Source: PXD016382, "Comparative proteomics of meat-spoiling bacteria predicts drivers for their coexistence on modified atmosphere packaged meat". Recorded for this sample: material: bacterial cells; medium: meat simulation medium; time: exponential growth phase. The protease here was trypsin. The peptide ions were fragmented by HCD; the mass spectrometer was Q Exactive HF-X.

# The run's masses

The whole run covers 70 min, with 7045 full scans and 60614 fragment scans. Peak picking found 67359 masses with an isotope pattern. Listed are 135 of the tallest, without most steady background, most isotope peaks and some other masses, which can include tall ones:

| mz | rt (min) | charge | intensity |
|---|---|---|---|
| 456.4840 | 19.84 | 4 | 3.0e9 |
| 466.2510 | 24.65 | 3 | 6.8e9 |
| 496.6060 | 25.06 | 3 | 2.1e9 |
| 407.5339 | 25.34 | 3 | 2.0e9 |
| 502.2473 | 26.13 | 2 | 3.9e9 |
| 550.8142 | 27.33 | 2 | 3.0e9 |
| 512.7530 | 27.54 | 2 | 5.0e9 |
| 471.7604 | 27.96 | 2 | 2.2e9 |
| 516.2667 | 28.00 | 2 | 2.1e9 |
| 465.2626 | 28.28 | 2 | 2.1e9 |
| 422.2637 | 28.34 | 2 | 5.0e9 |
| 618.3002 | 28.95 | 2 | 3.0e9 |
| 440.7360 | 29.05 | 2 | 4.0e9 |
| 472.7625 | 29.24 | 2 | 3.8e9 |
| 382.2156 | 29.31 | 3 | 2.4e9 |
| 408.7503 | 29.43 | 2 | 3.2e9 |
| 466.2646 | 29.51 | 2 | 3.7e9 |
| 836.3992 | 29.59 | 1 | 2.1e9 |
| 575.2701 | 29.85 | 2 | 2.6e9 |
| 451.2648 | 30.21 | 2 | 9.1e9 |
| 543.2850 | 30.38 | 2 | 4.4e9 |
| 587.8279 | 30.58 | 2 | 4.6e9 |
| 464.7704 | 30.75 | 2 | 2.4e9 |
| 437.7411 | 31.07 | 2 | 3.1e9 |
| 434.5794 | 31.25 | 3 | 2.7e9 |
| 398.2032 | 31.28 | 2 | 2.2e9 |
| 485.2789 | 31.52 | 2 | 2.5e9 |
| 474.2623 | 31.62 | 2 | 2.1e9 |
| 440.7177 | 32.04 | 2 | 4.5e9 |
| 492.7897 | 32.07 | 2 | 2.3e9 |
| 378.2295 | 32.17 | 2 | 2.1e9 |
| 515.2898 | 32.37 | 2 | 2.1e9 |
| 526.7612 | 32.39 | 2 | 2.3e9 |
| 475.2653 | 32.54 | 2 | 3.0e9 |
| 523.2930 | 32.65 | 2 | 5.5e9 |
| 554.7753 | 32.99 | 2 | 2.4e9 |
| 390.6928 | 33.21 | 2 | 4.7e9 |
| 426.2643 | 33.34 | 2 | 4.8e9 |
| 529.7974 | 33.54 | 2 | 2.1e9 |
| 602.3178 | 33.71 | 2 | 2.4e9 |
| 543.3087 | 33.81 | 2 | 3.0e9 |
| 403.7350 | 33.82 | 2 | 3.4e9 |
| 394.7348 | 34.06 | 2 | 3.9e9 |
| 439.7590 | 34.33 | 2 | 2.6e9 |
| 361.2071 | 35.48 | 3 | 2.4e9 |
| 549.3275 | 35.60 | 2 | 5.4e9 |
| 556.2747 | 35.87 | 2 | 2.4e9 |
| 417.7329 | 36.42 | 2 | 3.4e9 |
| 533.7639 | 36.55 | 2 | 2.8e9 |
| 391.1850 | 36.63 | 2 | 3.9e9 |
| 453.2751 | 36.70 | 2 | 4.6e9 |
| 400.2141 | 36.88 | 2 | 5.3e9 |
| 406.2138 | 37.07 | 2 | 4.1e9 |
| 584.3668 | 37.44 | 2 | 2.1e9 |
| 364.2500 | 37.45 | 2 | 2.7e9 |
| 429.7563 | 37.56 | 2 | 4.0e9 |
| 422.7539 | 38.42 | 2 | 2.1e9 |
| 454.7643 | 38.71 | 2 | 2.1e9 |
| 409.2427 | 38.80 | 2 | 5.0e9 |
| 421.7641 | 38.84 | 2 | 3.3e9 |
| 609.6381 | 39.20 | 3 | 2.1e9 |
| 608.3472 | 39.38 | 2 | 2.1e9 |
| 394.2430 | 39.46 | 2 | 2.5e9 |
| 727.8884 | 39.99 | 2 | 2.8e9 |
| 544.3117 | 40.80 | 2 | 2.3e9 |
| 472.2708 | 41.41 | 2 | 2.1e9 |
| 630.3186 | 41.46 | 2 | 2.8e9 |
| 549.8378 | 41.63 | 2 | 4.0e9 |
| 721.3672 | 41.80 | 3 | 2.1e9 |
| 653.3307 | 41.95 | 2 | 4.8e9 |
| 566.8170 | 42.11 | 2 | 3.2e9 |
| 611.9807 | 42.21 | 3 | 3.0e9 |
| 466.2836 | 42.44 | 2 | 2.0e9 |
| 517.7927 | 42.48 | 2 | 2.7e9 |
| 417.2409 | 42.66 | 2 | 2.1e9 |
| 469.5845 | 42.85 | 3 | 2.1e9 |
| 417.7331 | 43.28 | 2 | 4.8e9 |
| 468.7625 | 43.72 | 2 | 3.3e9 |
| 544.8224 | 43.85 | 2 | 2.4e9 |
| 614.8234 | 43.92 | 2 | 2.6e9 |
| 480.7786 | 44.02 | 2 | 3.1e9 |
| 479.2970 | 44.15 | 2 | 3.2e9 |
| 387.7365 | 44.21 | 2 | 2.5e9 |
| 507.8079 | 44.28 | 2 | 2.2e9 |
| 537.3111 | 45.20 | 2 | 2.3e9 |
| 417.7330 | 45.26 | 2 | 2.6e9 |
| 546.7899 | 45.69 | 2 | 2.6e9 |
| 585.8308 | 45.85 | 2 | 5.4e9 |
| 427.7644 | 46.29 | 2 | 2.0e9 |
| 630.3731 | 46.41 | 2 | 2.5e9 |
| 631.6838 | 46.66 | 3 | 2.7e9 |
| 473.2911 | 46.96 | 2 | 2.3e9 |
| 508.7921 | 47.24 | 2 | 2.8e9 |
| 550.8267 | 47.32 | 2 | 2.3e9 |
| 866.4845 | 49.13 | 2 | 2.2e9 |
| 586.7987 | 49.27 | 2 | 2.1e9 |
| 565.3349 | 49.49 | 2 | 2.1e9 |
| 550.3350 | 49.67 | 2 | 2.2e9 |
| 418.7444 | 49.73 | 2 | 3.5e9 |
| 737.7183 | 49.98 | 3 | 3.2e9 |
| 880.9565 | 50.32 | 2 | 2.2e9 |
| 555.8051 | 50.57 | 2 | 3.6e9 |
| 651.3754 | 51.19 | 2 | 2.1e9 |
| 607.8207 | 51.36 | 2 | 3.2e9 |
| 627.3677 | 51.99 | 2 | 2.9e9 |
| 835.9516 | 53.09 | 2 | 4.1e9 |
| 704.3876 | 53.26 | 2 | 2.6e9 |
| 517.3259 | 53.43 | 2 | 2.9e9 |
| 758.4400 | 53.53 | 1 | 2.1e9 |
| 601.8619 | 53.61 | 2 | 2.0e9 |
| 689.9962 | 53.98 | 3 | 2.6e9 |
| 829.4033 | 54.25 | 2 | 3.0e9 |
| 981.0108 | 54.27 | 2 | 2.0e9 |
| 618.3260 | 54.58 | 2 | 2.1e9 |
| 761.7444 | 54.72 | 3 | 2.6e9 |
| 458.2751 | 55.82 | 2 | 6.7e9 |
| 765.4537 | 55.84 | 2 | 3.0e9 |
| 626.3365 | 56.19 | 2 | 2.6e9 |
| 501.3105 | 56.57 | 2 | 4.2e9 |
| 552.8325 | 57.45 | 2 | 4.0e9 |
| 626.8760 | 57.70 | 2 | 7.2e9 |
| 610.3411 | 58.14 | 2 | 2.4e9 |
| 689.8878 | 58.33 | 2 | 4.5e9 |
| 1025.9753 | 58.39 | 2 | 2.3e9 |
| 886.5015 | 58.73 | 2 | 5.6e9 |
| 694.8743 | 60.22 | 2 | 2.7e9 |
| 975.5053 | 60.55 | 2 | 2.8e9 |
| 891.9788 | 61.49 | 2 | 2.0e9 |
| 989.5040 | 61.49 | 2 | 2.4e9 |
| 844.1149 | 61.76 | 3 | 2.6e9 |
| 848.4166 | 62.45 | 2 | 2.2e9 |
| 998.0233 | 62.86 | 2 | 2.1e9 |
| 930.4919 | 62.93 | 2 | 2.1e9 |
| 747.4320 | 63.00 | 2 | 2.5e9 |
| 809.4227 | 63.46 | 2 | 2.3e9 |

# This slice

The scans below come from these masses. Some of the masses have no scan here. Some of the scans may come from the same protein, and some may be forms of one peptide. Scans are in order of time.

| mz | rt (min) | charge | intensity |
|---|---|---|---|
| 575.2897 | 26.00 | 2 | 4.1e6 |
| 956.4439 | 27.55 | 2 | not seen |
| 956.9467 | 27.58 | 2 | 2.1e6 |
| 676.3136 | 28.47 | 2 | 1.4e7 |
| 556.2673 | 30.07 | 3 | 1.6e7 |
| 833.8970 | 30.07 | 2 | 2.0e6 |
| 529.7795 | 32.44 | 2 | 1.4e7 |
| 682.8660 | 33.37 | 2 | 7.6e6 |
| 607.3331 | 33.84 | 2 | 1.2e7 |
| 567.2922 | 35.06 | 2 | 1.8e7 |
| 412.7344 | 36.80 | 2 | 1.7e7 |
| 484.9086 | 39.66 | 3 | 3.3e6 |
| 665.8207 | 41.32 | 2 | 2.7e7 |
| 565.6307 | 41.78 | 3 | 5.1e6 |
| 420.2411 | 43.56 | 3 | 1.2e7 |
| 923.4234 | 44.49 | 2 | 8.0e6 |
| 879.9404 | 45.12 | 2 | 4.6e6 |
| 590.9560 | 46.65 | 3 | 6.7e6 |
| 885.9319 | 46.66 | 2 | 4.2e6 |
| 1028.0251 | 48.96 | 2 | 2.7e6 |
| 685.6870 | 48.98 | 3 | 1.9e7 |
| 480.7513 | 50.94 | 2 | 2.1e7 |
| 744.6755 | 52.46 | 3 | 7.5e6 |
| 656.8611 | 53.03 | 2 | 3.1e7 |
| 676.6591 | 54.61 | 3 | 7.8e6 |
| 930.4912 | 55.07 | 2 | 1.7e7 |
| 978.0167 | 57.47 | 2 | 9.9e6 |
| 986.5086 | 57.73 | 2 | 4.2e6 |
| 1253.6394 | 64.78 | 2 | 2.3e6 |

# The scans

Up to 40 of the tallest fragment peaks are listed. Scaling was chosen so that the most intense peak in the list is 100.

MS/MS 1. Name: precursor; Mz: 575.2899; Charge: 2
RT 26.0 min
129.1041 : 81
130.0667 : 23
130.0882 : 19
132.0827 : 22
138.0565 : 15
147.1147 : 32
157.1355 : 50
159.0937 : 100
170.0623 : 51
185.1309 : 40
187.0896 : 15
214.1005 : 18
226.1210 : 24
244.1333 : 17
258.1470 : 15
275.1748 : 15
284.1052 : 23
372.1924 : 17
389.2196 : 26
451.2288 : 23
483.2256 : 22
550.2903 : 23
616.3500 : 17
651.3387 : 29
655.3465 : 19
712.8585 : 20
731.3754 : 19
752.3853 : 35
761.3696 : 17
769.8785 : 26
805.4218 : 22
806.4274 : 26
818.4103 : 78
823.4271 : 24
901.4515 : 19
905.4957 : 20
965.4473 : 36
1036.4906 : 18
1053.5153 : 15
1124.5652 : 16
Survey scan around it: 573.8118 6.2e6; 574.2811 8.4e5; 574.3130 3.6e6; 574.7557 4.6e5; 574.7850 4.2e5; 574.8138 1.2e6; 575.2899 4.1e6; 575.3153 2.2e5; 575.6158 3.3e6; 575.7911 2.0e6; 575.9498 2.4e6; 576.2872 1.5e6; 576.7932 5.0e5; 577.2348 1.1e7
Matches:
* LAM(+15.99)SDNLNQK - very high
Source protein: LTA synthase family protein (KIJ12_04725, A0A9Q3XVC9)
Ion assignments:
y1-H2O 129.1041
y1-NH3 130.0882
y1 147.1147
a2 157.1355
b2 185.1309
y2-NH3 258.1470
y2 275.1748
y3-NH3 372.1924
y3 389.2196
y8-CH4SO^2 451.2288
y8^2 483.2256
y5 616.3500
y6 731.3754
y7 818.4103
y8-CH4SO 901.4515
y8 965.4473
y9 1036.4906

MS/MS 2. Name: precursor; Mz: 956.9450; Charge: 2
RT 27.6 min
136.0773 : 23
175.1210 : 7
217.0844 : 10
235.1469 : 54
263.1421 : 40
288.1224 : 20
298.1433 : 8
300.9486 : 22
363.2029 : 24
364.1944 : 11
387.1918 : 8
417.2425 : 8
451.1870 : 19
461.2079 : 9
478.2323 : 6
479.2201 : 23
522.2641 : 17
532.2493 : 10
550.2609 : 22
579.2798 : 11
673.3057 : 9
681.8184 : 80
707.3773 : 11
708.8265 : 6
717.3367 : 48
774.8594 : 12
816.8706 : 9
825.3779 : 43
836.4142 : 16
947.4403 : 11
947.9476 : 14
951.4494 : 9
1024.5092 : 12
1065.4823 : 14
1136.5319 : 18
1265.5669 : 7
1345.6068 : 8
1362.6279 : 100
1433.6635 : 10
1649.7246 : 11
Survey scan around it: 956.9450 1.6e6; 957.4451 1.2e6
Matches:
* YVTDAPEANDEKTDSTR via the M+1 peak - very high
Source protein: LTA synthase family protein (KIJ12_04725, A0A9Q3XVC9)
Ion assignments:
imm. Y 136.0773
y1 175.1210
TD internal 217.0844
a2 235.1469
b2 263.1421
TDA internal 288.1224
APE internal 298.1433
y3 363.2029
b3 364.1944
VTDA internal 387.1918
b4-H2O 461.2079
y4 478.2323
b4 479.2201
a5 522.2641
b5-H2O 532.2493
b5 550.2609
y5 579.2798
y12-NH3^2 673.3057
y12^2 681.8184
y6 707.3773
b13-H2O^2 708.8265
y13^2 717.3367
y15^2 825.3779
y7 836.4142
p-H2O^2 947.4403
p-H2O^2 13C 947.9476
y8 951.4494
y10 1136.5319
y11 1265.5669
y12-NH3 1345.6068
y12 1362.6279
y13 1433.6635

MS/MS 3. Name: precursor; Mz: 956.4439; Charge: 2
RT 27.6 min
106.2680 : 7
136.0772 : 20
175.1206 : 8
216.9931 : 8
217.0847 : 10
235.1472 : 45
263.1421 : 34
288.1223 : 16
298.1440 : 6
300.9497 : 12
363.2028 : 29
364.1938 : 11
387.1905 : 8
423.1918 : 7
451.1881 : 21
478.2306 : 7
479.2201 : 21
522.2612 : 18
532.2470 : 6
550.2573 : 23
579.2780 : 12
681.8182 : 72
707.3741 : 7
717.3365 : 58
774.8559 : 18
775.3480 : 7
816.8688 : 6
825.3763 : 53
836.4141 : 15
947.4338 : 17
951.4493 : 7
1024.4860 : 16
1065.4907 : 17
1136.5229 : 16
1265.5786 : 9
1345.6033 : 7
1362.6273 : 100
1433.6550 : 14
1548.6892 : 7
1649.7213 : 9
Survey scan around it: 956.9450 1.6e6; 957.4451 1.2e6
Matches:
* YVTDAPEANDEKTDSTR - very high
Source protein: LTA synthase family protein (KIJ12_04725, A0A9Q3XVC9)
Ion assignments:
imm. Y 136.0772
y1 175.1206
TD internal 217.0847
a2 235.1472
b2 263.1421
TDA internal 288.1223
APE internal 298.1440
y3 363.2028
b3 364.1938
VTDA internal 387.1905
y4 478.2306
b4 479.2201
a5 522.2612
b5-H2O 532.2470
b5 550.2573
y5 579.2780
y12^2 681.8182
y6 707.3741
y13^2 717.3365
y14^2 774.8559
b14^2 775.3480
y15-NH3^2 816.8688
y15^2 825.3763
y7 836.4141
p-H2O^2 947.4338
y8 951.4493
y9 1065.4907
y10 1136.5229
y11 1265.5786
y12-NH3 1345.6033
y12 1362.6273
y13 1433.6550
y14 1548.6892
y15 1649.7213

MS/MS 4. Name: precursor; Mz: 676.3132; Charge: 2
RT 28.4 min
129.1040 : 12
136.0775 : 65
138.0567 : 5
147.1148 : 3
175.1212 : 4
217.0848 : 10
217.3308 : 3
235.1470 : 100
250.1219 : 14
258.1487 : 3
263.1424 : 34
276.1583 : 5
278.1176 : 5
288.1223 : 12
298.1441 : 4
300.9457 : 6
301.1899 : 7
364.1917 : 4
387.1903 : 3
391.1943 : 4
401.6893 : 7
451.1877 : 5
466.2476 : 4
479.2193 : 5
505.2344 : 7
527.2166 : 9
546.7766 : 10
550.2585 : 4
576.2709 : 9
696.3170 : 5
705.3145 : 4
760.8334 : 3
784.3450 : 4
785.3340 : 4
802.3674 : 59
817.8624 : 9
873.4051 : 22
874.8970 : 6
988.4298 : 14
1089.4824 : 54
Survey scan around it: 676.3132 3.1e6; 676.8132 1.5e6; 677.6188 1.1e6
Compared with scan 3, this peptide measures about 560.26 Da lighter. Shared peaks include scan 3's b2, b3, b4 and b5. Moved by the same mass: that scan's y6 to 147.1148 (y1 here), y7 to 276.1583 (y2 here), y9 to 505.2344 (y4 here), y10 to 576.2709 (y5 here), y11 to 705.3145 (y6 here).
Matches:
* YVTDAPEANDEK - very high
Source protein: LTA synthase family protein (KIJ12_04725, A0A9Q3XVC9)
Ion assignments:
y1-H2O 129.1040
imm. Y 136.0775
y1 147.1148
TD internal 217.0848
a2 235.1470
y2-H2O 258.1487
b2 263.1424
y2 276.1583
TDA internal 288.1223
APE internal 298.1441
b3 364.1917
VTDA internal 387.1903
y7^2 401.6893
b4 479.2193
y4 505.2344
PEAND internal 527.2166
b5 550.2585
y5 576.2709
y6 705.3145
y7-NH3 785.3340
y7 802.3674
y8 873.4051
y9 988.4298
y10 1089.4824

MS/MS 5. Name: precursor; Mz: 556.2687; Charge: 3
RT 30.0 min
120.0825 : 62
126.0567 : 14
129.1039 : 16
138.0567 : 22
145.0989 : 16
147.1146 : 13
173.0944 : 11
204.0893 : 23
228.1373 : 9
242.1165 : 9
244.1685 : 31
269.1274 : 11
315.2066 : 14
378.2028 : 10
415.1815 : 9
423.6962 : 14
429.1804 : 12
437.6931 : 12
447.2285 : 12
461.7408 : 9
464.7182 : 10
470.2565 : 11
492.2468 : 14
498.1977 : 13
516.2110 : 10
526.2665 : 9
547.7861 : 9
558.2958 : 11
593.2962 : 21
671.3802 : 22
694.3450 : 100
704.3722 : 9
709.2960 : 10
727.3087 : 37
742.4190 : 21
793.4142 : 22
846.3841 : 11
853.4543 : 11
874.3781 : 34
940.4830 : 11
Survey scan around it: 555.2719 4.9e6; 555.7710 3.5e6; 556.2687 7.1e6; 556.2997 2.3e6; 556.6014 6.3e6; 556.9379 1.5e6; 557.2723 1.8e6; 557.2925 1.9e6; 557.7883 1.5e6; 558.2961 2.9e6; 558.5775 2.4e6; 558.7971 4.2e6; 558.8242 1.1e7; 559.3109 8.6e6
Matches:
* EDRDPNFVTTNSGSK - very high
Source protein: LTA synthase family protein (KIJ12_04725, A0A9Q3XVC9)
Ion assignments:
imm. F 120.0825
y1-H2O 129.1039
y1 147.1146
y4 378.2028
b7-NH3^2 429.1804
b7^2 437.6931
y9-H2O^2 461.7408
y5 492.2468
b4-H2O 498.1977
b4 516.2110
y6 593.2962
y7 694.3450
b6-H2O 709.2960
b6 727.3087
y8 793.4142
a7 846.3841
b7 874.3781
y9 940.4830

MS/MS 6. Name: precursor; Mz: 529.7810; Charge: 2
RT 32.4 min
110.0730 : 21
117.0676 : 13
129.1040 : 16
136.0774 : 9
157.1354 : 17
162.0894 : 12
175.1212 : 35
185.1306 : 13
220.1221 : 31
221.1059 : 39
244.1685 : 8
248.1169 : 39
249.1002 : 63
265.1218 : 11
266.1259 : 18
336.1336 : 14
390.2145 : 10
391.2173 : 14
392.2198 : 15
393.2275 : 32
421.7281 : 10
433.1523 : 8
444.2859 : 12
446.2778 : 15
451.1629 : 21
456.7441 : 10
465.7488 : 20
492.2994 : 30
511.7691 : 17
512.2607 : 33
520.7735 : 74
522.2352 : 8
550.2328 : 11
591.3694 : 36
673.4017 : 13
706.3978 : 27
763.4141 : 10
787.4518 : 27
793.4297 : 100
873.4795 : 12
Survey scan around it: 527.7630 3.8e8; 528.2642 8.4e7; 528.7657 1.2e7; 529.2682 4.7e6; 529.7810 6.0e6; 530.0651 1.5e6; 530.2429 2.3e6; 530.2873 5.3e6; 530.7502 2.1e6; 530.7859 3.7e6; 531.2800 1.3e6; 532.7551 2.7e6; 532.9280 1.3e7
Matches:
* QHSDVVAFR - very high
Source protein: LTA synthase family protein (KIJ12_04725, A0A9Q3XVC9)
Ion assignments:
imm. H 110.0730
y1 175.1212
b2-H2O 248.1169
b2-NH3 249.1002
b2 266.1259
b3-NH3 336.1336
y3 393.2275
b4-NH3 451.1629
y8-H2O^2 456.7441
y8^2 465.7488
y4 492.2994
p-H2O^2 520.7735
b5-NH3 550.2328
y5 591.3694
y6 706.3978
y7 793.4297

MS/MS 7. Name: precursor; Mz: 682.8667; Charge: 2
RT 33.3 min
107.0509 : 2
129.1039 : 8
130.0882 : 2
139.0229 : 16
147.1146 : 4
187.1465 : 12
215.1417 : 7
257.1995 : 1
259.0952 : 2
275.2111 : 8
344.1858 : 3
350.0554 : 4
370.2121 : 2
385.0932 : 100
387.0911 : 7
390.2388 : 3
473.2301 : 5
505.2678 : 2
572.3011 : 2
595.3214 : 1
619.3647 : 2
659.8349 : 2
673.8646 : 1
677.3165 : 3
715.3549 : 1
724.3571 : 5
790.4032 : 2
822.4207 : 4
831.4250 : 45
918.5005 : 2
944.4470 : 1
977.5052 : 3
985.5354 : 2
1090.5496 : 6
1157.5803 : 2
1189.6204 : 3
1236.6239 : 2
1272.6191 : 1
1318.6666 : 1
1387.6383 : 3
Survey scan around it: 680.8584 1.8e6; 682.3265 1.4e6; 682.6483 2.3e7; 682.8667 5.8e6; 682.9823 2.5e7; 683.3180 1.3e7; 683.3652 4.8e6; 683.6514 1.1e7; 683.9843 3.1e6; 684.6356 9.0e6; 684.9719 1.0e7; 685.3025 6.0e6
Matches: no peptide assigned

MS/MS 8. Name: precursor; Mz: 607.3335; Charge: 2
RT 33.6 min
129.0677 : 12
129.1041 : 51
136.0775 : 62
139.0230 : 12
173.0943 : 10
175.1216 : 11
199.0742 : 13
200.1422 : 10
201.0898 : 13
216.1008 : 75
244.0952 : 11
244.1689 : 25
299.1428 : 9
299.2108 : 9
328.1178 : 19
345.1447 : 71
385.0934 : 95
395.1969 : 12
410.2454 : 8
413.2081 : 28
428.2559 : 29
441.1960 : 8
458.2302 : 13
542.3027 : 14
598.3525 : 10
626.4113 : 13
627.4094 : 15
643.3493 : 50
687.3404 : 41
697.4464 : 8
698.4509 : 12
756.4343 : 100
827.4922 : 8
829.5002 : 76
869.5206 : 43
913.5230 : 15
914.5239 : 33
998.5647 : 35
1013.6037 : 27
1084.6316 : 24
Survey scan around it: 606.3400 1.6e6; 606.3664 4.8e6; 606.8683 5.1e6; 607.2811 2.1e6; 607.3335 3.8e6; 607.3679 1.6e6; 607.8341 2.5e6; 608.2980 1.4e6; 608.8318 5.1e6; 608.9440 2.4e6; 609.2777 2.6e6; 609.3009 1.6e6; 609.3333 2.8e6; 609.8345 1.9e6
Matches:
* TNEIITNPSPK - very high
Source protein: LTA synthase family protein (KIJ12_04725, A0A9Q3XVC9)
Ion assignments:
y1-H2O 129.1041
b2-NH3 199.0742
b2 216.1008
NE internal 244.0952
y2 244.1689
b3-NH3 328.1178
b3 345.1447
y4-H2O 410.2454
y4 428.2559
b4 458.2302
y5 542.3027
y6 643.3493
y7 756.4343
y8 869.5206
y9 998.5647
Probable second peptide in the scan: KAVSEAPILQR, 2+, precursor 606.37. Ions: y1 175.1216, b2 200.1422, b3 299.2108, y5 626.4113, y6 697.4464, y8 913.5230

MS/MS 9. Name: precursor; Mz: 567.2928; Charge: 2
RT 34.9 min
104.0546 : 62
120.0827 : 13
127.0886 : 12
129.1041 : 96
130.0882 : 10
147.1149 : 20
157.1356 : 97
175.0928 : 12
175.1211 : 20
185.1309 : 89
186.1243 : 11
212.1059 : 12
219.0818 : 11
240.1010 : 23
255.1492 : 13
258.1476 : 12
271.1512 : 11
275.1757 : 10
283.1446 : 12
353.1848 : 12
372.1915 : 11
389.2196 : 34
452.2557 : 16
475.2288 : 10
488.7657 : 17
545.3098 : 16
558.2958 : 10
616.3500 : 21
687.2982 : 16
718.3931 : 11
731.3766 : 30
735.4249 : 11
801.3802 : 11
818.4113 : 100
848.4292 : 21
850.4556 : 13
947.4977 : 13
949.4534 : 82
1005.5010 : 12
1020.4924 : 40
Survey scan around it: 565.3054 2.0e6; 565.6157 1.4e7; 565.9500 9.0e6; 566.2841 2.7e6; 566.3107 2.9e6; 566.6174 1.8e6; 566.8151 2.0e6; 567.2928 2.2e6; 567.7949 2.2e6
Against scan 1, the neutral mass is about 15.99 Da lighter. Recurring here: that scan's b2, y1, y2, y3, y5, y6 and y7. Moved by the same mass, divided by the ion's charge: that scan's y8 to 949.4534, y8^2 to 475.2288, y9 to 1020.4924.
Matches:
* LAMSDNLNQK - very high
Source protein: LTA synthase family protein (KIJ12_04725, A0A9Q3XVC9)
Ion assignments:
imm. M 104.0546
y1-H2O 129.1041
y1-NH3 130.0882
y1 147.1149
a2 157.1356
b2 185.1309
MS internal 219.0818
y2-NH3 258.1476
y2 275.1757
y3-NH3 372.1915
y3 389.2196
y8^2 475.2288
y5 616.3500
y6 731.3766
y7-NH3 801.3802
y7 818.4113
y8 949.4534
y9 1020.4924

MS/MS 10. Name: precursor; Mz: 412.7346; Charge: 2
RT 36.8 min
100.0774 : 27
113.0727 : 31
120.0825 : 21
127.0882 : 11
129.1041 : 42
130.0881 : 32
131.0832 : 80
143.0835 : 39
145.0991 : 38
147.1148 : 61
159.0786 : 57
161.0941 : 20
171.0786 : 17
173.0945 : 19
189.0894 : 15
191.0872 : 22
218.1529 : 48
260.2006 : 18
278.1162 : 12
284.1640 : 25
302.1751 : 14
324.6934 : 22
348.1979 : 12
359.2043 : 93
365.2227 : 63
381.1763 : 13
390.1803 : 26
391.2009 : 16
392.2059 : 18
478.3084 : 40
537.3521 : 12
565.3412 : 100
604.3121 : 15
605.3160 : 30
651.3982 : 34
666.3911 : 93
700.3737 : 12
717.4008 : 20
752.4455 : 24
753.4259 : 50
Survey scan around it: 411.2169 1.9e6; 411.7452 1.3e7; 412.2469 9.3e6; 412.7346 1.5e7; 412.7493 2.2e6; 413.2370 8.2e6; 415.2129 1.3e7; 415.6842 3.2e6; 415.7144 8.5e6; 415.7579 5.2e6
Matches:
* ASTSLFAK - very high
Source protein: LTA synthase family protein (KIJ12_04725, A0A9Q3XVC9)
Ion assignments:
imm. F 120.0825
y1-H2O 129.1041
y1-NH3 130.0881
a2 131.0832
y1 147.1148
b2 159.0786
ST-CO internal 161.0941
ST-H2O internal 171.0786
ST internal 189.0894
y2 218.1529
TSL-H2O internal 284.1640
TSL internal 302.1751
y6-H2O^2 324.6934
y3-NH3 348.1979
y3 365.2227
y4 478.3084
y5 565.3412
y6 666.3911
y7 753.4259

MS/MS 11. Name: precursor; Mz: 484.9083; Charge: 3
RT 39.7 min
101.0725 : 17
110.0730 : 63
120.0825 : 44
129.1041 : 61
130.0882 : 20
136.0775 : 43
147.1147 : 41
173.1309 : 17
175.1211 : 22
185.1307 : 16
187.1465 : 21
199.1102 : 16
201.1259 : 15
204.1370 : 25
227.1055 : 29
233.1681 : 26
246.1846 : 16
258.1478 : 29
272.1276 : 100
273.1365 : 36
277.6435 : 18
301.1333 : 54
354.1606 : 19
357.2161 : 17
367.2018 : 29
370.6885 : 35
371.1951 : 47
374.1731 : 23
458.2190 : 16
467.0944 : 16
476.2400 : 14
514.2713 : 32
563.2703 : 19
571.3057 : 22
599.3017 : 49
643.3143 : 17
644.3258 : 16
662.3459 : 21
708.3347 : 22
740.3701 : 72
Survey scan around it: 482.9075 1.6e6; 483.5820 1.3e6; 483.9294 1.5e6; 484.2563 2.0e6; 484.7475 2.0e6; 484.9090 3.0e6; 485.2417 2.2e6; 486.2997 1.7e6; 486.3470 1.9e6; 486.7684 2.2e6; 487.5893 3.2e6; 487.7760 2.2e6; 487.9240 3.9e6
Matches:
* HYANINPEFYGK - very high
Source protein: LTA synthase family protein (KIJ12_04725, A0A9Q3XVC9)
Ion assignments:
imm. H 110.0730
imm. F 120.0825
y1-H2O 129.1041
y1-NH3 130.0882
imm. Y 136.0775
y1 147.1147
PE-CO internal 199.1102
y2 204.1370
PE internal 227.1055
a2 273.1365
b2 301.1333
b3-H2O 354.1606
y3 367.2018
y6^2 370.6885
PEF internal 374.1731
y4 514.2713
a5 571.3057
b5 599.3017
y5 643.3143
y6 740.3701

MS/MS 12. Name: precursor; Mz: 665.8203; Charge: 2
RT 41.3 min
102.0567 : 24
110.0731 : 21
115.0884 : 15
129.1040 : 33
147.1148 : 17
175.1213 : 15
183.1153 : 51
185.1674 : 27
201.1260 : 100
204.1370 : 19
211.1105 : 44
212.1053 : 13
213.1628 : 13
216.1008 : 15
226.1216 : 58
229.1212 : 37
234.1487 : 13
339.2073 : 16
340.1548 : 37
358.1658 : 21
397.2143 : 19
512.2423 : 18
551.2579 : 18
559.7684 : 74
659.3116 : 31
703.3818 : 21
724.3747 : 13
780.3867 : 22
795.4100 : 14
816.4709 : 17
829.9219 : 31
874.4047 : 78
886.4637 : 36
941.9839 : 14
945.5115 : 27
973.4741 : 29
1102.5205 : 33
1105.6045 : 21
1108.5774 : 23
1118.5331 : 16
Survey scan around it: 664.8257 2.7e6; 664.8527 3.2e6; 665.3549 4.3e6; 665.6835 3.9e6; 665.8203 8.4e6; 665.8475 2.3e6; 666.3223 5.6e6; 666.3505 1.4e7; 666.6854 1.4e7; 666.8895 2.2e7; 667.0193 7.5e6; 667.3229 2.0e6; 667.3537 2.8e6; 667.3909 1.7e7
Matches:
* EVEVSQFDYSK - very high
Source protein: LTA synthase family protein (KIJ12_04725, A0A9Q3XVC9)
Ion assignments:
a1 102.0567
y1-H2O 129.1040
y1 147.1148
a2 201.1260
b2-H2O 211.1105
SQ internal 216.1008
b2 229.1212
y2 234.1487
b3-H2O 340.1548
b3 358.1658
y3 397.2143
y4 512.2423
y5 659.3116
y7 874.4047
y8 973.4741
y9 1102.5205

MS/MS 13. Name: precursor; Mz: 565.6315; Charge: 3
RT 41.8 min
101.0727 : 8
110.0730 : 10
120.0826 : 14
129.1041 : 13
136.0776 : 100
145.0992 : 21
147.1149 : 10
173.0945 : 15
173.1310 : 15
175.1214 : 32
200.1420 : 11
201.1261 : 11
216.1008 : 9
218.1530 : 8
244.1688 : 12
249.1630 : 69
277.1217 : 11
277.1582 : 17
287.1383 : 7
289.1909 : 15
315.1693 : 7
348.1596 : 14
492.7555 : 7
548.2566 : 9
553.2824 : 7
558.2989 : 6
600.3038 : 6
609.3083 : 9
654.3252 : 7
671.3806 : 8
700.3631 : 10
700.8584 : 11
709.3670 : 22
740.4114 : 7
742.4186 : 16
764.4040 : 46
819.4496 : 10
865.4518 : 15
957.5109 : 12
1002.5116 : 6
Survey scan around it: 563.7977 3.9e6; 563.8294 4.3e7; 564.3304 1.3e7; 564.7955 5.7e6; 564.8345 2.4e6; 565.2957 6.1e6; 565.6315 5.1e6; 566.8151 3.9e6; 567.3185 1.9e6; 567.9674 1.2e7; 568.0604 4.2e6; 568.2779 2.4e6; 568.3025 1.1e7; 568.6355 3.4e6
Matches:
* YLTVTNHTPYTLDR via the M+1 peak - high
Source protein: LTA synthase family protein (KIJ12_04725, A0A9Q3XVC9)
Ion assignments:
imm. H 110.0730
imm. Y 136.0776
TV-CO internal 173.1310
y1 175.1214
TV internal 201.1261
TN internal 216.1008
a2 249.1630
b2 277.1582
VTN internal 315.1693
y8-H2O^2 492.7555
y10-H2O^2 600.3038
y10^2 609.3083
y12-H2O^2 700.3631
y12-NH3^2 700.8584
y12^2 709.3670
y6 764.4040
y7 865.4518
y8 1002.5116

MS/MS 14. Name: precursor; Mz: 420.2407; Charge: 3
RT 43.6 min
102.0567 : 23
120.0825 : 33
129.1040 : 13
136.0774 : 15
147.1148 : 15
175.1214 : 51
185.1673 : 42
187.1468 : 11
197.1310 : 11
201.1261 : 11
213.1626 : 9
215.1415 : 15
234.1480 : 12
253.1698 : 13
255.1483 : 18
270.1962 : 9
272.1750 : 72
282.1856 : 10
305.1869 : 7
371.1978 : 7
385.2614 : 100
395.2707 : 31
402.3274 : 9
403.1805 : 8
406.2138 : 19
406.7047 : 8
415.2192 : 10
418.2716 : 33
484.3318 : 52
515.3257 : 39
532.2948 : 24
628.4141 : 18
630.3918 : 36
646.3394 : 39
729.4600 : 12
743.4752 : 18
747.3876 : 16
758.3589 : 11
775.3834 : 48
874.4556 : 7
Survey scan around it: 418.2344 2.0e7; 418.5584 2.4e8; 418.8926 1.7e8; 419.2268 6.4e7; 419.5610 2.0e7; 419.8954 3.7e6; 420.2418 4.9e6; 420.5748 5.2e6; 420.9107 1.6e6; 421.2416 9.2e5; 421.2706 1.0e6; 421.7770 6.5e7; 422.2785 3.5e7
Matches:
* IRFDNEVLPR - very high
Source protein: LTA synthase family protein (KIJ12_04725, A0A9Q3XVC9)
Ion assignments:
imm. E 102.0567
imm. F 120.0825
y1 175.1214
VL-CO internal 185.1673
VL internal 213.1626
b2-NH3 253.1698
y2-NH3 255.1483
b2 270.1962
y2 272.1750
y3 385.2614
y4 484.3318
b4 532.2948
b5 646.3394
a6 747.3876
b6-NH3 758.3589
b6 775.3834
b7 874.4556

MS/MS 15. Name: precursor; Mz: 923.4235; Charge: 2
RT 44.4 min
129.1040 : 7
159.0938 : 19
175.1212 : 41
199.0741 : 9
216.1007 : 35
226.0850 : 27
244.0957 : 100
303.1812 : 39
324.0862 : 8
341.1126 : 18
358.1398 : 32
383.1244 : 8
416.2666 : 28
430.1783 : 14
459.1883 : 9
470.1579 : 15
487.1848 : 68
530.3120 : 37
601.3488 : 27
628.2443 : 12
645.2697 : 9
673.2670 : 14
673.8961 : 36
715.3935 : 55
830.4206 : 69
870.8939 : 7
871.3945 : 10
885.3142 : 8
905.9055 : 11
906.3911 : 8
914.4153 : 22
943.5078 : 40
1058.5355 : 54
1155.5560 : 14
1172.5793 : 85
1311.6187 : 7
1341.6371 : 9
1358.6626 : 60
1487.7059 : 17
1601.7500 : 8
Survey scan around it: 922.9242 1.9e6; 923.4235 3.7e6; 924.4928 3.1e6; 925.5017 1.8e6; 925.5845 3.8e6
Matches:
* NENEWNDLDNANLQR via the M+1 peak - very high
Source protein: LTA synthase family protein (KIJ12_04725, A0A9Q3XVC9)
Ion assignments:
imm. W 159.0938
y1 175.1212
a2 216.1007
b2-H2O 226.0850
b2 244.0957
y2 303.1812
b3-NH3 341.1126
b3 358.1398
y3 416.2666
NEW internal 430.1783
a4 459.1883
b4-NH3 470.1579
b4 487.1848
y4 530.3120
y5 601.3488
a5 645.2697
b5 673.2670
y6 715.3935
y7 830.4206
b7-NH3 885.3142
p-NH3^2 914.4153
y8 943.5078
y9 1058.5355
y10-NH3 1155.5560
y10 1172.5793
y11-NH3 1341.6371
y11 1358.6626
y12 1487.7059
y13 1601.7500

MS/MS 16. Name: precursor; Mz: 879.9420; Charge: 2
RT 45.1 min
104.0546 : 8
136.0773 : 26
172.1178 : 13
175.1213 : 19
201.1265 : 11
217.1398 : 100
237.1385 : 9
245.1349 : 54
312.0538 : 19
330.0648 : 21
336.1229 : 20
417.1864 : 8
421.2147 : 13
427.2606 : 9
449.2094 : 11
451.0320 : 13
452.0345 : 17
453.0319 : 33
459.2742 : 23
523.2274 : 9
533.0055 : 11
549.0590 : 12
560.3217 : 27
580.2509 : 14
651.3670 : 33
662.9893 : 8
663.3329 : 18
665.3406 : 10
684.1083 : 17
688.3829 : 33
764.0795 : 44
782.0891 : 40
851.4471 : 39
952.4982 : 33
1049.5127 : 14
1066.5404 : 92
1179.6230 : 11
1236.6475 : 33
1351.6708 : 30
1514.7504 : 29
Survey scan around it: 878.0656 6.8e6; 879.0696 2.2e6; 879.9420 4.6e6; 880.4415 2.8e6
Matches:
* MIYDGINTYQTGQVR - very high
Source protein: LTA synthase family protein (KIJ12_04725, A0A9Q3XVC9)
Ion assignments:
imm. M 104.0546
imm. Y 136.0773
y1 175.1213
a2 217.1398
b2 245.1349
YDG internal 336.1229
IYDG internal 449.2094
y4 459.2742
b4 523.2274
y5 560.3217
b5 580.2509
y6 688.3829
y7 851.4471
y8 952.4982
y9-NH3 1049.5127
y9 1066.5404
y10 1179.6230
y11 1236.6475
y12 1351.6708
y13 1514.7504

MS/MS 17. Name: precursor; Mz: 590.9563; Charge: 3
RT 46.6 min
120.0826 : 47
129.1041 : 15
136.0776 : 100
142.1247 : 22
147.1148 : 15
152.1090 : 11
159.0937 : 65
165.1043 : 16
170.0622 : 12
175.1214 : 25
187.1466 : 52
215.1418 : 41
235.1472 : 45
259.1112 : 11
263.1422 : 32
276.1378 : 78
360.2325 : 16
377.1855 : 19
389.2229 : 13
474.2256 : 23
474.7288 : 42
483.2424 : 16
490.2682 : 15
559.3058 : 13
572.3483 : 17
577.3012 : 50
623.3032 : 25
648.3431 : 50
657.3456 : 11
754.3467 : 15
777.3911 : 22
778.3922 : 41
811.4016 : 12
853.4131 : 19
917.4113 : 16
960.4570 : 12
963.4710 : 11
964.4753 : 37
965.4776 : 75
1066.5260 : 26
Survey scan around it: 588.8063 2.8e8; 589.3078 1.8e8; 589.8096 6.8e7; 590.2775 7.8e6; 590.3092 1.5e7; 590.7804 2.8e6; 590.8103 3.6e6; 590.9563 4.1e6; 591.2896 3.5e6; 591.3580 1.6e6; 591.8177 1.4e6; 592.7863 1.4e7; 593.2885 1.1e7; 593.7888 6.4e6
Matches:
* NKDWITSDYASLSDR - high
Source protein: LTA synthase family protein (KIJ12_04725, A0A9Q3XVC9)
Ion assignments:
imm. Y 136.0776
imm. W 159.0937
y1 175.1214
y3 377.1855
y4 490.2682
y5 577.3012
y6 648.3431
b5 657.3456
y7 811.4016
b8 960.4570

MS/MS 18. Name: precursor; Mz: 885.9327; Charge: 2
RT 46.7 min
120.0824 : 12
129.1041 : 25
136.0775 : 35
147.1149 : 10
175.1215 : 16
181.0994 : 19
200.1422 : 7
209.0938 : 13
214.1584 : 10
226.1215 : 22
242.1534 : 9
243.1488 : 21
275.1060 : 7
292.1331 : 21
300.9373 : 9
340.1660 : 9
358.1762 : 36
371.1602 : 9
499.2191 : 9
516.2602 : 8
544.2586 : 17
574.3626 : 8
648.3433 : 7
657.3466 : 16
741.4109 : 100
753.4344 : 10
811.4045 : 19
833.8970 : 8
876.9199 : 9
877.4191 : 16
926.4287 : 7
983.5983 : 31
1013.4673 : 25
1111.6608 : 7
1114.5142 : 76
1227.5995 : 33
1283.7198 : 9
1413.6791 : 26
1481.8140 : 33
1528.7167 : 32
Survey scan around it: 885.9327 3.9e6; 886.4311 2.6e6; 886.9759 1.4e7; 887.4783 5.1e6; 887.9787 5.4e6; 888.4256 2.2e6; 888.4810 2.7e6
The same neutral mass as scan 17, at another charge and at about the same time. Shared peaks include scan 17's b5, y1, y6 and y7.
Matches:
* NKDWITSDYASLSDR - very high
Source protein: LTA synthase family protein (KIJ12_04725, A0A9Q3XVC9)
Ion assignments:
imm. Y 136.0775
y1 175.1215
b2-NH3 226.1215
b2 243.1488
b3-H2O 340.1660
b3 358.1762
a4 516.2602
b4 544.2586
y6 648.3433
b5 657.3466
y7 811.4045
p-H2O^2 876.9199
p-NH3^2 877.4191
y8 926.4287
y9 1013.4673
y10 1114.5142
y11 1227.5995
y12 1413.6791
y13 1528.7167

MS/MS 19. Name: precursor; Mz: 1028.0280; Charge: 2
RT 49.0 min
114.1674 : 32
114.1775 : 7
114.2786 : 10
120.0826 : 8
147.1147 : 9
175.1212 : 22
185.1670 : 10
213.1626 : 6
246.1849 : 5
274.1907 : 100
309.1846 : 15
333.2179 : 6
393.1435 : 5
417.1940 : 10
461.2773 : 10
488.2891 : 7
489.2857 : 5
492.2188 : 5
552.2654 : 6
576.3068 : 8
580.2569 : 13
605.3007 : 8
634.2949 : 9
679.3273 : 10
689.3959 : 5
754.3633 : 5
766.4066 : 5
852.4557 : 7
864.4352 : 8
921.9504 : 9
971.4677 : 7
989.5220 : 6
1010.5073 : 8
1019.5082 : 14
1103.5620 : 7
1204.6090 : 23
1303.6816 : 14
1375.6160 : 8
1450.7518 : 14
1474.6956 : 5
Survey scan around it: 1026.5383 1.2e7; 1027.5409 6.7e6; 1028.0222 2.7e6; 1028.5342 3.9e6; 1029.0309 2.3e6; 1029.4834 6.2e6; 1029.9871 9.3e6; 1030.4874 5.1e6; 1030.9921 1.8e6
Matches:
* IVDNYFVTNHYLDQSVK - very high
Source protein: LTA synthase family protein (KIJ12_04725, A0A9Q3XVC9)
Ion assignments:
imm. F 120.0826
y1 147.1147
a2 185.1670
b2 213.1626
y2 246.1849
y3 333.2179
DNY internal 393.1435
y4 461.2773
VDNY internal 492.2188
y5 576.3068
b5 605.3007
y6 689.3959
y7 852.4557
y14^2 864.4352
y15^2 921.9504
y8 989.5220
p-NH3^2 1019.5082
y9 1103.5620
y10 1204.6090
y11 1303.6816
y12 1450.7518

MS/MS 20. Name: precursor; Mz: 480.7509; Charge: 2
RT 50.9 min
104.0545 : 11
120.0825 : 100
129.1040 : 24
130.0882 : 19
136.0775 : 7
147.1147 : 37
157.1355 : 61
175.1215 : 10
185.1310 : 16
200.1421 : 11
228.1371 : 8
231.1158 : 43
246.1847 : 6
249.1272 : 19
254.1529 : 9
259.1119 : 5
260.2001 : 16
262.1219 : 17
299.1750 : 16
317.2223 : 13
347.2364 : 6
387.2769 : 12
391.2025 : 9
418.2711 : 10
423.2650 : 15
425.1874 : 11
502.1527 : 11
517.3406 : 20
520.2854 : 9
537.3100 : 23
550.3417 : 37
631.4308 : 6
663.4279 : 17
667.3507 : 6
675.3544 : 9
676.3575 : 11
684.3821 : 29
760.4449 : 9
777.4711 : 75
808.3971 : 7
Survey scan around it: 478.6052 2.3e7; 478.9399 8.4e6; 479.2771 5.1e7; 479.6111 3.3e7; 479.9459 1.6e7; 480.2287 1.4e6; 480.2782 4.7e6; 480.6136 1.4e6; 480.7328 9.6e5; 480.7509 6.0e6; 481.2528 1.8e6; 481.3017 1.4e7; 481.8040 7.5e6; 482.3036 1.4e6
Matches:
* EFFNYLK - very high
Source protein: LTA synthase family protein (KIJ12_04725, A0A9Q3XVC9)
Ion assignments:
imm. F 120.0825
y1-H2O 129.1040
y1-NH3 130.0882
imm. Y 136.0775
y1 147.1147
a2 249.1272
b2-H2O 259.1119
y2 260.2001
NYL internal 391.2025
y3 423.2650
FNY internal 425.1874
y4-NH3 520.2854
y4 537.3100
y5-NH3 667.3507
y5 684.3821
Probable second peptide in the scan: AINLYIVR, 2+, precursor 481.30. Ions: y1 175.1215, b2 185.1310, b3 299.1750, y3 387.2769, y4 550.3417, y5 663.4279, y6 777.4711

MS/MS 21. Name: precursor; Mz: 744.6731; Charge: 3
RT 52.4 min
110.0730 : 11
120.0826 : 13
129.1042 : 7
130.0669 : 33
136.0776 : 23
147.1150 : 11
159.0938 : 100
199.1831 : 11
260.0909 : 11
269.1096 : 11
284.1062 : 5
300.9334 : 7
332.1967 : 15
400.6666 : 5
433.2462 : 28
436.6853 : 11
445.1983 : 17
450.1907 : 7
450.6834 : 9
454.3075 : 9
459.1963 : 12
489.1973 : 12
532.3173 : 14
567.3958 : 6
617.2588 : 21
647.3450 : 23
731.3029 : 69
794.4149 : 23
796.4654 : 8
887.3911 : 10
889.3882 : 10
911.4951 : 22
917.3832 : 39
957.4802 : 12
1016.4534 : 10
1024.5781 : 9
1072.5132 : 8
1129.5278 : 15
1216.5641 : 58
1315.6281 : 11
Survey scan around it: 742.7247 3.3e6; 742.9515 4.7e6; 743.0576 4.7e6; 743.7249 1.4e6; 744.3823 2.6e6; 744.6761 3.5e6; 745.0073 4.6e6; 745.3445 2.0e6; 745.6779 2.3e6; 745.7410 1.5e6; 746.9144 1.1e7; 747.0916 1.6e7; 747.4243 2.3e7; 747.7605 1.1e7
Matches:
* HMGYQNWVSGDYFDVTGQK - very high
Source protein: LTA synthase family protein (KIJ12_04725, A0A9Q3XVC9)
Ion assignments:
imm. H 110.0730
imm. F 120.0826
y1-H2O 129.1042
imm. Y 136.0776
y1 147.1150
imm. W 159.0938
SGD internal 260.0909
b2 269.1096
y3 332.1967
y4 433.2462
b7-H2O^2 450.1907
b7-NH3^2 450.6834
b7^2 459.1963
b4 489.1973
y5 532.3173
b5 617.2588
y6 647.3450
b6 731.3029
y7 794.4149
a7 889.3882
b7 917.3832
y8 957.4802
b8 1016.4534
y9 1072.5132
y10 1129.5278
y11 1216.5641
y12 1315.6281

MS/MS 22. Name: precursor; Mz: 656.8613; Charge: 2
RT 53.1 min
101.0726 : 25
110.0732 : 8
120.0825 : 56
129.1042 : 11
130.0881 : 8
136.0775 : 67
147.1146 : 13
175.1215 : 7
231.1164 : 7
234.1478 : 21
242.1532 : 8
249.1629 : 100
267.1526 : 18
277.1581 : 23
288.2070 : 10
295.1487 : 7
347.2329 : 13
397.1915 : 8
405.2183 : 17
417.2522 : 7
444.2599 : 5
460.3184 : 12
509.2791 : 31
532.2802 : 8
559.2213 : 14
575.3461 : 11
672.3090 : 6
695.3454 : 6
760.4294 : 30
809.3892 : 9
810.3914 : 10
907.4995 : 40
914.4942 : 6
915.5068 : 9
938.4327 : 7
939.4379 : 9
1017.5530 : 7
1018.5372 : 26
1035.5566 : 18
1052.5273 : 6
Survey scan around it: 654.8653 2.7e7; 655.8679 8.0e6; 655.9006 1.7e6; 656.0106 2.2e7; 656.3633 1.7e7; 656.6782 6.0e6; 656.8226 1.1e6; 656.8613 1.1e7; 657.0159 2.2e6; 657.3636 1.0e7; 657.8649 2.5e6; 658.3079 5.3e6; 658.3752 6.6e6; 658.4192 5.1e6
Matches:
* YIQFGQDLLSK via the M+1 peak - very high
Source protein: LTA synthase family protein (KIJ12_04725, A0A9Q3XVC9)
Ion assignments:
imm. Q 101.0726
imm. F 120.0825
y1-H2O 129.1042
y1-NH3 130.0881
imm. Y 136.0775
y1 147.1146
y2 234.1478
IQ internal 242.1532
a2 249.1629
b2 277.1581
y3 347.2329
b3 405.2183
y4 460.3184
y9-H2O^2 509.2791
y5 575.3461
y7 760.4294
y8 907.4995
y9-H2O 1017.5530
y9-NH3 1018.5372
y9 1035.5566

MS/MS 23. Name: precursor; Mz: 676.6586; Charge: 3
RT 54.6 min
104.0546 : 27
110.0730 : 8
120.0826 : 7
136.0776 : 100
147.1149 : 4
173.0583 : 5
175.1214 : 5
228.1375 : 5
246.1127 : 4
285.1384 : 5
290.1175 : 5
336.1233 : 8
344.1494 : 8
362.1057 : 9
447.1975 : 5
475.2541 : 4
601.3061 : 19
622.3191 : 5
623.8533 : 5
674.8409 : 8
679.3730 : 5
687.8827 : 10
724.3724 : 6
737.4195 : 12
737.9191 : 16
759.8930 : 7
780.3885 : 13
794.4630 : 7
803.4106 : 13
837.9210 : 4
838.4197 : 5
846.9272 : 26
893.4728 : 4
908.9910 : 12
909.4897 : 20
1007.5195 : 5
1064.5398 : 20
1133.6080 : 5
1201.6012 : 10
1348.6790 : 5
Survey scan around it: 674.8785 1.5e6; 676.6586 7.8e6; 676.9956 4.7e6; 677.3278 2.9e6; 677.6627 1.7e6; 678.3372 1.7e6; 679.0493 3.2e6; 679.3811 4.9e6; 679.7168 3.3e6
Matches:
* DGYSSAVFHGNLGTFWNR - very high
Source protein: LTA synthase family protein (KIJ12_04725, A0A9Q3XVC9)
Ion assignments:
imm. H 110.0730
imm. F 120.0826
imm. Y 136.0776
b2 173.0583
y1 175.1214
NL internal 228.1375
SSA internal 246.1127
FH internal 285.1384
b3 336.1233
y10^2 601.3061
y4 622.3191
y11^2 674.8409
y12^2 724.3724
y13^2 759.8930
y6 780.3885
y14^2 803.4106
y15-H2O^2 837.9210
y15-NH3^2 838.4197
y15^2 846.9272
y7 893.4728
y8 1007.5195
y9 1064.5398
y10 1201.6012
y11 1348.6790

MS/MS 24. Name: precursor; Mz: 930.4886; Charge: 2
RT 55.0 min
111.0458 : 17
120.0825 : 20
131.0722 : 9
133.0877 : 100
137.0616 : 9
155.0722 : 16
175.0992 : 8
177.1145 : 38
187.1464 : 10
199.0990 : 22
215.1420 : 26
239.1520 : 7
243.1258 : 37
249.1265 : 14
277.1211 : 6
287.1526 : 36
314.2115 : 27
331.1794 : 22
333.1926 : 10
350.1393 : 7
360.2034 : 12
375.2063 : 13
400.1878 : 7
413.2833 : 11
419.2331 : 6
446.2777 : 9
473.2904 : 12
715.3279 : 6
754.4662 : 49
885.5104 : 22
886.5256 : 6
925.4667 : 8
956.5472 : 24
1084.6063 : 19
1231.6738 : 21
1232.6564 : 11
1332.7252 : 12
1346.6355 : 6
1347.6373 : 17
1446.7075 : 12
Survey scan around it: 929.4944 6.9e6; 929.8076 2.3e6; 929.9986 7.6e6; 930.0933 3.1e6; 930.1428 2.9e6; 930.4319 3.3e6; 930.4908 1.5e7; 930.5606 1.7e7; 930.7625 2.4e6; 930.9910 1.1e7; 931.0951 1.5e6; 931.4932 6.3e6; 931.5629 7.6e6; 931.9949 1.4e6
Matches:
* LGNDQTFQAMPAILGQR - very high
Source protein: LTA synthase family protein (KIJ12_04725, A0A9Q3XVC9)
Ion assignments:
imm. F 120.0825
y3 360.2034
b4 400.1878
y4 473.2904
y7 754.4662
y8 885.5104
y9 956.5472
y10 1084.6063
y11 1231.6738
y12 1332.7252
Probable second peptide in the scan: TLVVVDEDNENAILSAR, 2+, precursor 929.49. Ions: b2 215.1420, b3 314.2115, y3 333.1926, b4 413.2833, y4 446.2777, y12 1346.6355

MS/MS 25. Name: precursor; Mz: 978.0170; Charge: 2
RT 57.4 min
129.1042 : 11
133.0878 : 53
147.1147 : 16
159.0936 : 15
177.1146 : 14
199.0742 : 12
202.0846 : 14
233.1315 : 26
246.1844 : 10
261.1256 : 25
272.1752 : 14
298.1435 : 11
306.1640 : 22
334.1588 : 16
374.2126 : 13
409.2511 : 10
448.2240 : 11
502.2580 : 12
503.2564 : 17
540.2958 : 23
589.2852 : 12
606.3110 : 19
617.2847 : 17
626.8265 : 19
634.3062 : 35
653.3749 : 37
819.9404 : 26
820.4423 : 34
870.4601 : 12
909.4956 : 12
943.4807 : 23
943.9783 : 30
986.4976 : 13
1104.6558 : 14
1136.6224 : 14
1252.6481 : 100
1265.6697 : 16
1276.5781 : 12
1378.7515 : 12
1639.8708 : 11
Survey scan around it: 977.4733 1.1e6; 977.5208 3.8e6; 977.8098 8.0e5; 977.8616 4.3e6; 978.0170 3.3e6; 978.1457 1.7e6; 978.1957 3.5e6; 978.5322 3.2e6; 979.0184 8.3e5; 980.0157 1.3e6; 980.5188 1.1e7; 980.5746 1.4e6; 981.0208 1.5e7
Matches:
* ESVPYLENLQQPFYVK via the M+1 peak - very high
Source protein: LTA synthase family protein (KIJ12_04725, A0A9Q3XVC9)
Ion assignments:
y1-H2O 129.1042
y1 147.1147
b2-H2O 199.0742
y2 246.1844
b3-H2O 298.1435
PYL internal 374.2126
y3 409.2511
PYLE internal 503.2564
y5 653.3749
y13^2 819.9404
y13^2 13C 820.4423
y7 909.4956
y9 1136.6224
y10 1265.6697
y11 1378.7515

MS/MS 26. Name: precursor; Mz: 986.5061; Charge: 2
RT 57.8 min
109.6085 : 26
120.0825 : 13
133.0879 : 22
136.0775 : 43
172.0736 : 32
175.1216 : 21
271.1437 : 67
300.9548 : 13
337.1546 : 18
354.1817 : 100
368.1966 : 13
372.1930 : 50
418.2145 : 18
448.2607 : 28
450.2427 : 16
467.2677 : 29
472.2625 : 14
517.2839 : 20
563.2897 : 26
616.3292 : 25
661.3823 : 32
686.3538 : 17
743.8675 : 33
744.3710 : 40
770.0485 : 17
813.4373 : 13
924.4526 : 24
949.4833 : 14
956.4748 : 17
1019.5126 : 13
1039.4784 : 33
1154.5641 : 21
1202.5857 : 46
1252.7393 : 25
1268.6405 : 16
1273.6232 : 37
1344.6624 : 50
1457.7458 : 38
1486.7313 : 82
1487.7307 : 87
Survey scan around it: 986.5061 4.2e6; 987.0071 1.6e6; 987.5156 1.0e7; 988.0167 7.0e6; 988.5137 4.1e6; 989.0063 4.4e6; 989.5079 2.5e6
Matches: none found

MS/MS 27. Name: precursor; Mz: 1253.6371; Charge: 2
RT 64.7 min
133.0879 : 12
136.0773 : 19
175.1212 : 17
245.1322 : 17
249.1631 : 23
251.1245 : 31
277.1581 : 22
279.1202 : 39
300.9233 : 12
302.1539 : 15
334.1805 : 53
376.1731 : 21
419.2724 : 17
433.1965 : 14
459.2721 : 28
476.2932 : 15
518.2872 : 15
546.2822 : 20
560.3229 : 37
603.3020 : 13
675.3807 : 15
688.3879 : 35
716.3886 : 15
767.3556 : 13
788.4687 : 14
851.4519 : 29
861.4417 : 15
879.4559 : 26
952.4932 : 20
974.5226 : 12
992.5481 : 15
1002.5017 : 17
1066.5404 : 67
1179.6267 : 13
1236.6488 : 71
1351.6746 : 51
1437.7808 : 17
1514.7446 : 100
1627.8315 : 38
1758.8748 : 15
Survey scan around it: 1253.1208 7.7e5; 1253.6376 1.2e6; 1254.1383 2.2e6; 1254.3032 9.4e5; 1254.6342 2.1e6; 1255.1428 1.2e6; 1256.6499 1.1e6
Against scan 16, the neutral mass is about 747.39 Da heavier. Shared peaks include that scan's y6, y7, y8, y9, y10, y11, y12 and y13.
Matches:
* YLGLGPFMIYDGINTYQTGQVR - very high
Source protein: LTA synthase family protein (KIJ12_04725, A0A9Q3XVC9)
Ion assignments:
imm. Y 136.0773
y1 175.1212
PF internal 245.1322
a2 249.1631
FM-CO internal 251.1245
b2 277.1581
FM internal 279.1202
GPF internal 302.1539
b3 334.1805
PFM internal 376.1731
GPFM internal 433.1965
y4 459.2721
y5 560.3229
y6 688.3879
PFMIYD internal 767.3556
y7 851.4519
b8-H2O 861.4417
b8 879.4559
y8 952.4932
b9-H2O 974.5226
b9 992.5481
y9 1066.5404
y10 1179.6267
y11 1236.6488
y12 1351.6746
y13 1514.7446
y14 1627.8315
y15 1758.8748

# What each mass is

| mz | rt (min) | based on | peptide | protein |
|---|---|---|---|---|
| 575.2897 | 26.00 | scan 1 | LAM(+15.99)SDNLNQK | LTA synthase family protein (A0A9Q3XVC9) |
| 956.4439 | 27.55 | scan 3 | YVTDAPEANDEKTDSTR | LTA synthase family protein (A0A9Q3XVC9) |
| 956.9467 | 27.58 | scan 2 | YVTDAPEANDEKTDSTR via the M+1 peak | LTA synthase family protein (A0A9Q3XVC9) |
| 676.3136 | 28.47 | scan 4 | YVTDAPEANDEK | LTA synthase family protein (A0A9Q3XVC9) |
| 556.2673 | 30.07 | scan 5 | EDRDPNFVTTNSGSK | LTA synthase family protein (A0A9Q3XVC9) |
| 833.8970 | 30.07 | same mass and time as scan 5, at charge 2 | EDRDPNFVTTNSGSK | LTA synthase family protein (A0A9Q3XVC9) |
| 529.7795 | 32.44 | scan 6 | QHSDVVAFR | LTA synthase family protein (A0A9Q3XVC9) |
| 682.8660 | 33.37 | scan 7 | unlabelled | - |
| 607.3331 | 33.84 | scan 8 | TNEIITNPSPK | LTA synthase family protein (A0A9Q3XVC9) |
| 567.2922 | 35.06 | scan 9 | LAMSDNLNQK | LTA synthase family protein (A0A9Q3XVC9) |
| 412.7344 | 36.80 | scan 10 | ASTSLFAK | LTA synthase family protein (A0A9Q3XVC9) |
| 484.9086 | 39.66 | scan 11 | HYANINPEFYGK | LTA synthase family protein (A0A9Q3XVC9) |
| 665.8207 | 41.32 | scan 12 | EVEVSQFDYSK | LTA synthase family protein (A0A9Q3XVC9) |
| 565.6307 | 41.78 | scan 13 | YLTVTNHTPYTLDR via the M+1 peak | LTA synthase family protein (A0A9Q3XVC9) |
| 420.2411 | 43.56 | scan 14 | IRFDNEVLPR | LTA synthase family protein (A0A9Q3XVC9) |
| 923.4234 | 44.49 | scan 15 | NENEWNDLDNANLQR via the M+1 peak | LTA synthase family protein (A0A9Q3XVC9) |
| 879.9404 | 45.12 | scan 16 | MIYDGINTYQTGQVR | LTA synthase family protein (A0A9Q3XVC9) |
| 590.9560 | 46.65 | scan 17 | NKDWITSDYASLSDR | LTA synthase family protein (A0A9Q3XVC9) |
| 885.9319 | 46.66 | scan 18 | NKDWITSDYASLSDR | LTA synthase family protein (A0A9Q3XVC9) |
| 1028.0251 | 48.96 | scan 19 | IVDNYFVTNHYLDQSVK | LTA synthase family protein (A0A9Q3XVC9) |
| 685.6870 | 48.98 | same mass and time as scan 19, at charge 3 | IVDNYFVTNHYLDQSVK | LTA synthase family protein (A0A9Q3XVC9) |
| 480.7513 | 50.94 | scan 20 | EFFNYLK | LTA synthase family protein (A0A9Q3XVC9) |
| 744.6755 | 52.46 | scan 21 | HMGYQNWVSGDYFDVTGQK | LTA synthase family protein (A0A9Q3XVC9) |
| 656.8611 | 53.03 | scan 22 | YIQFGQDLLSK via the M+1 peak | LTA synthase family protein (A0A9Q3XVC9) |
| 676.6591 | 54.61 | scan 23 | DGYSSAVFHGNLGTFWNR | LTA synthase family protein (A0A9Q3XVC9) |
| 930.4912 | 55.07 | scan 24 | LGNDQTFQAMPAILGQR | LTA synthase family protein (A0A9Q3XVC9) |
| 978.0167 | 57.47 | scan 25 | ESVPYLENLQQPFYVK via the M+1 peak | LTA synthase family protein (A0A9Q3XVC9) |
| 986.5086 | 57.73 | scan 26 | unlabelled | - |
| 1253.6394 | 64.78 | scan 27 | YLGLGPFMIYDGINTYQTGQVR | LTA synthase family protein (A0A9Q3XVC9) |

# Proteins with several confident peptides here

- Scans 1, 2, 3, 4, 5, 6, 8, 9, 10, 11, 12, 13, 14, 15, 16, 17, 18, 19, 20, 21, 22, 23, 24, 25 and 27: 22 peptides of LTA synthase family protein (KIJ12_04725, A0A9Q3XVC9). These scans cover residues 168-177, 218-239, 257-268, 347-381, 387-405, 419-487, 521-535, 575-609, 615-625, 641-650, 663-673, 690-697 and 707-723 of its 736 residues.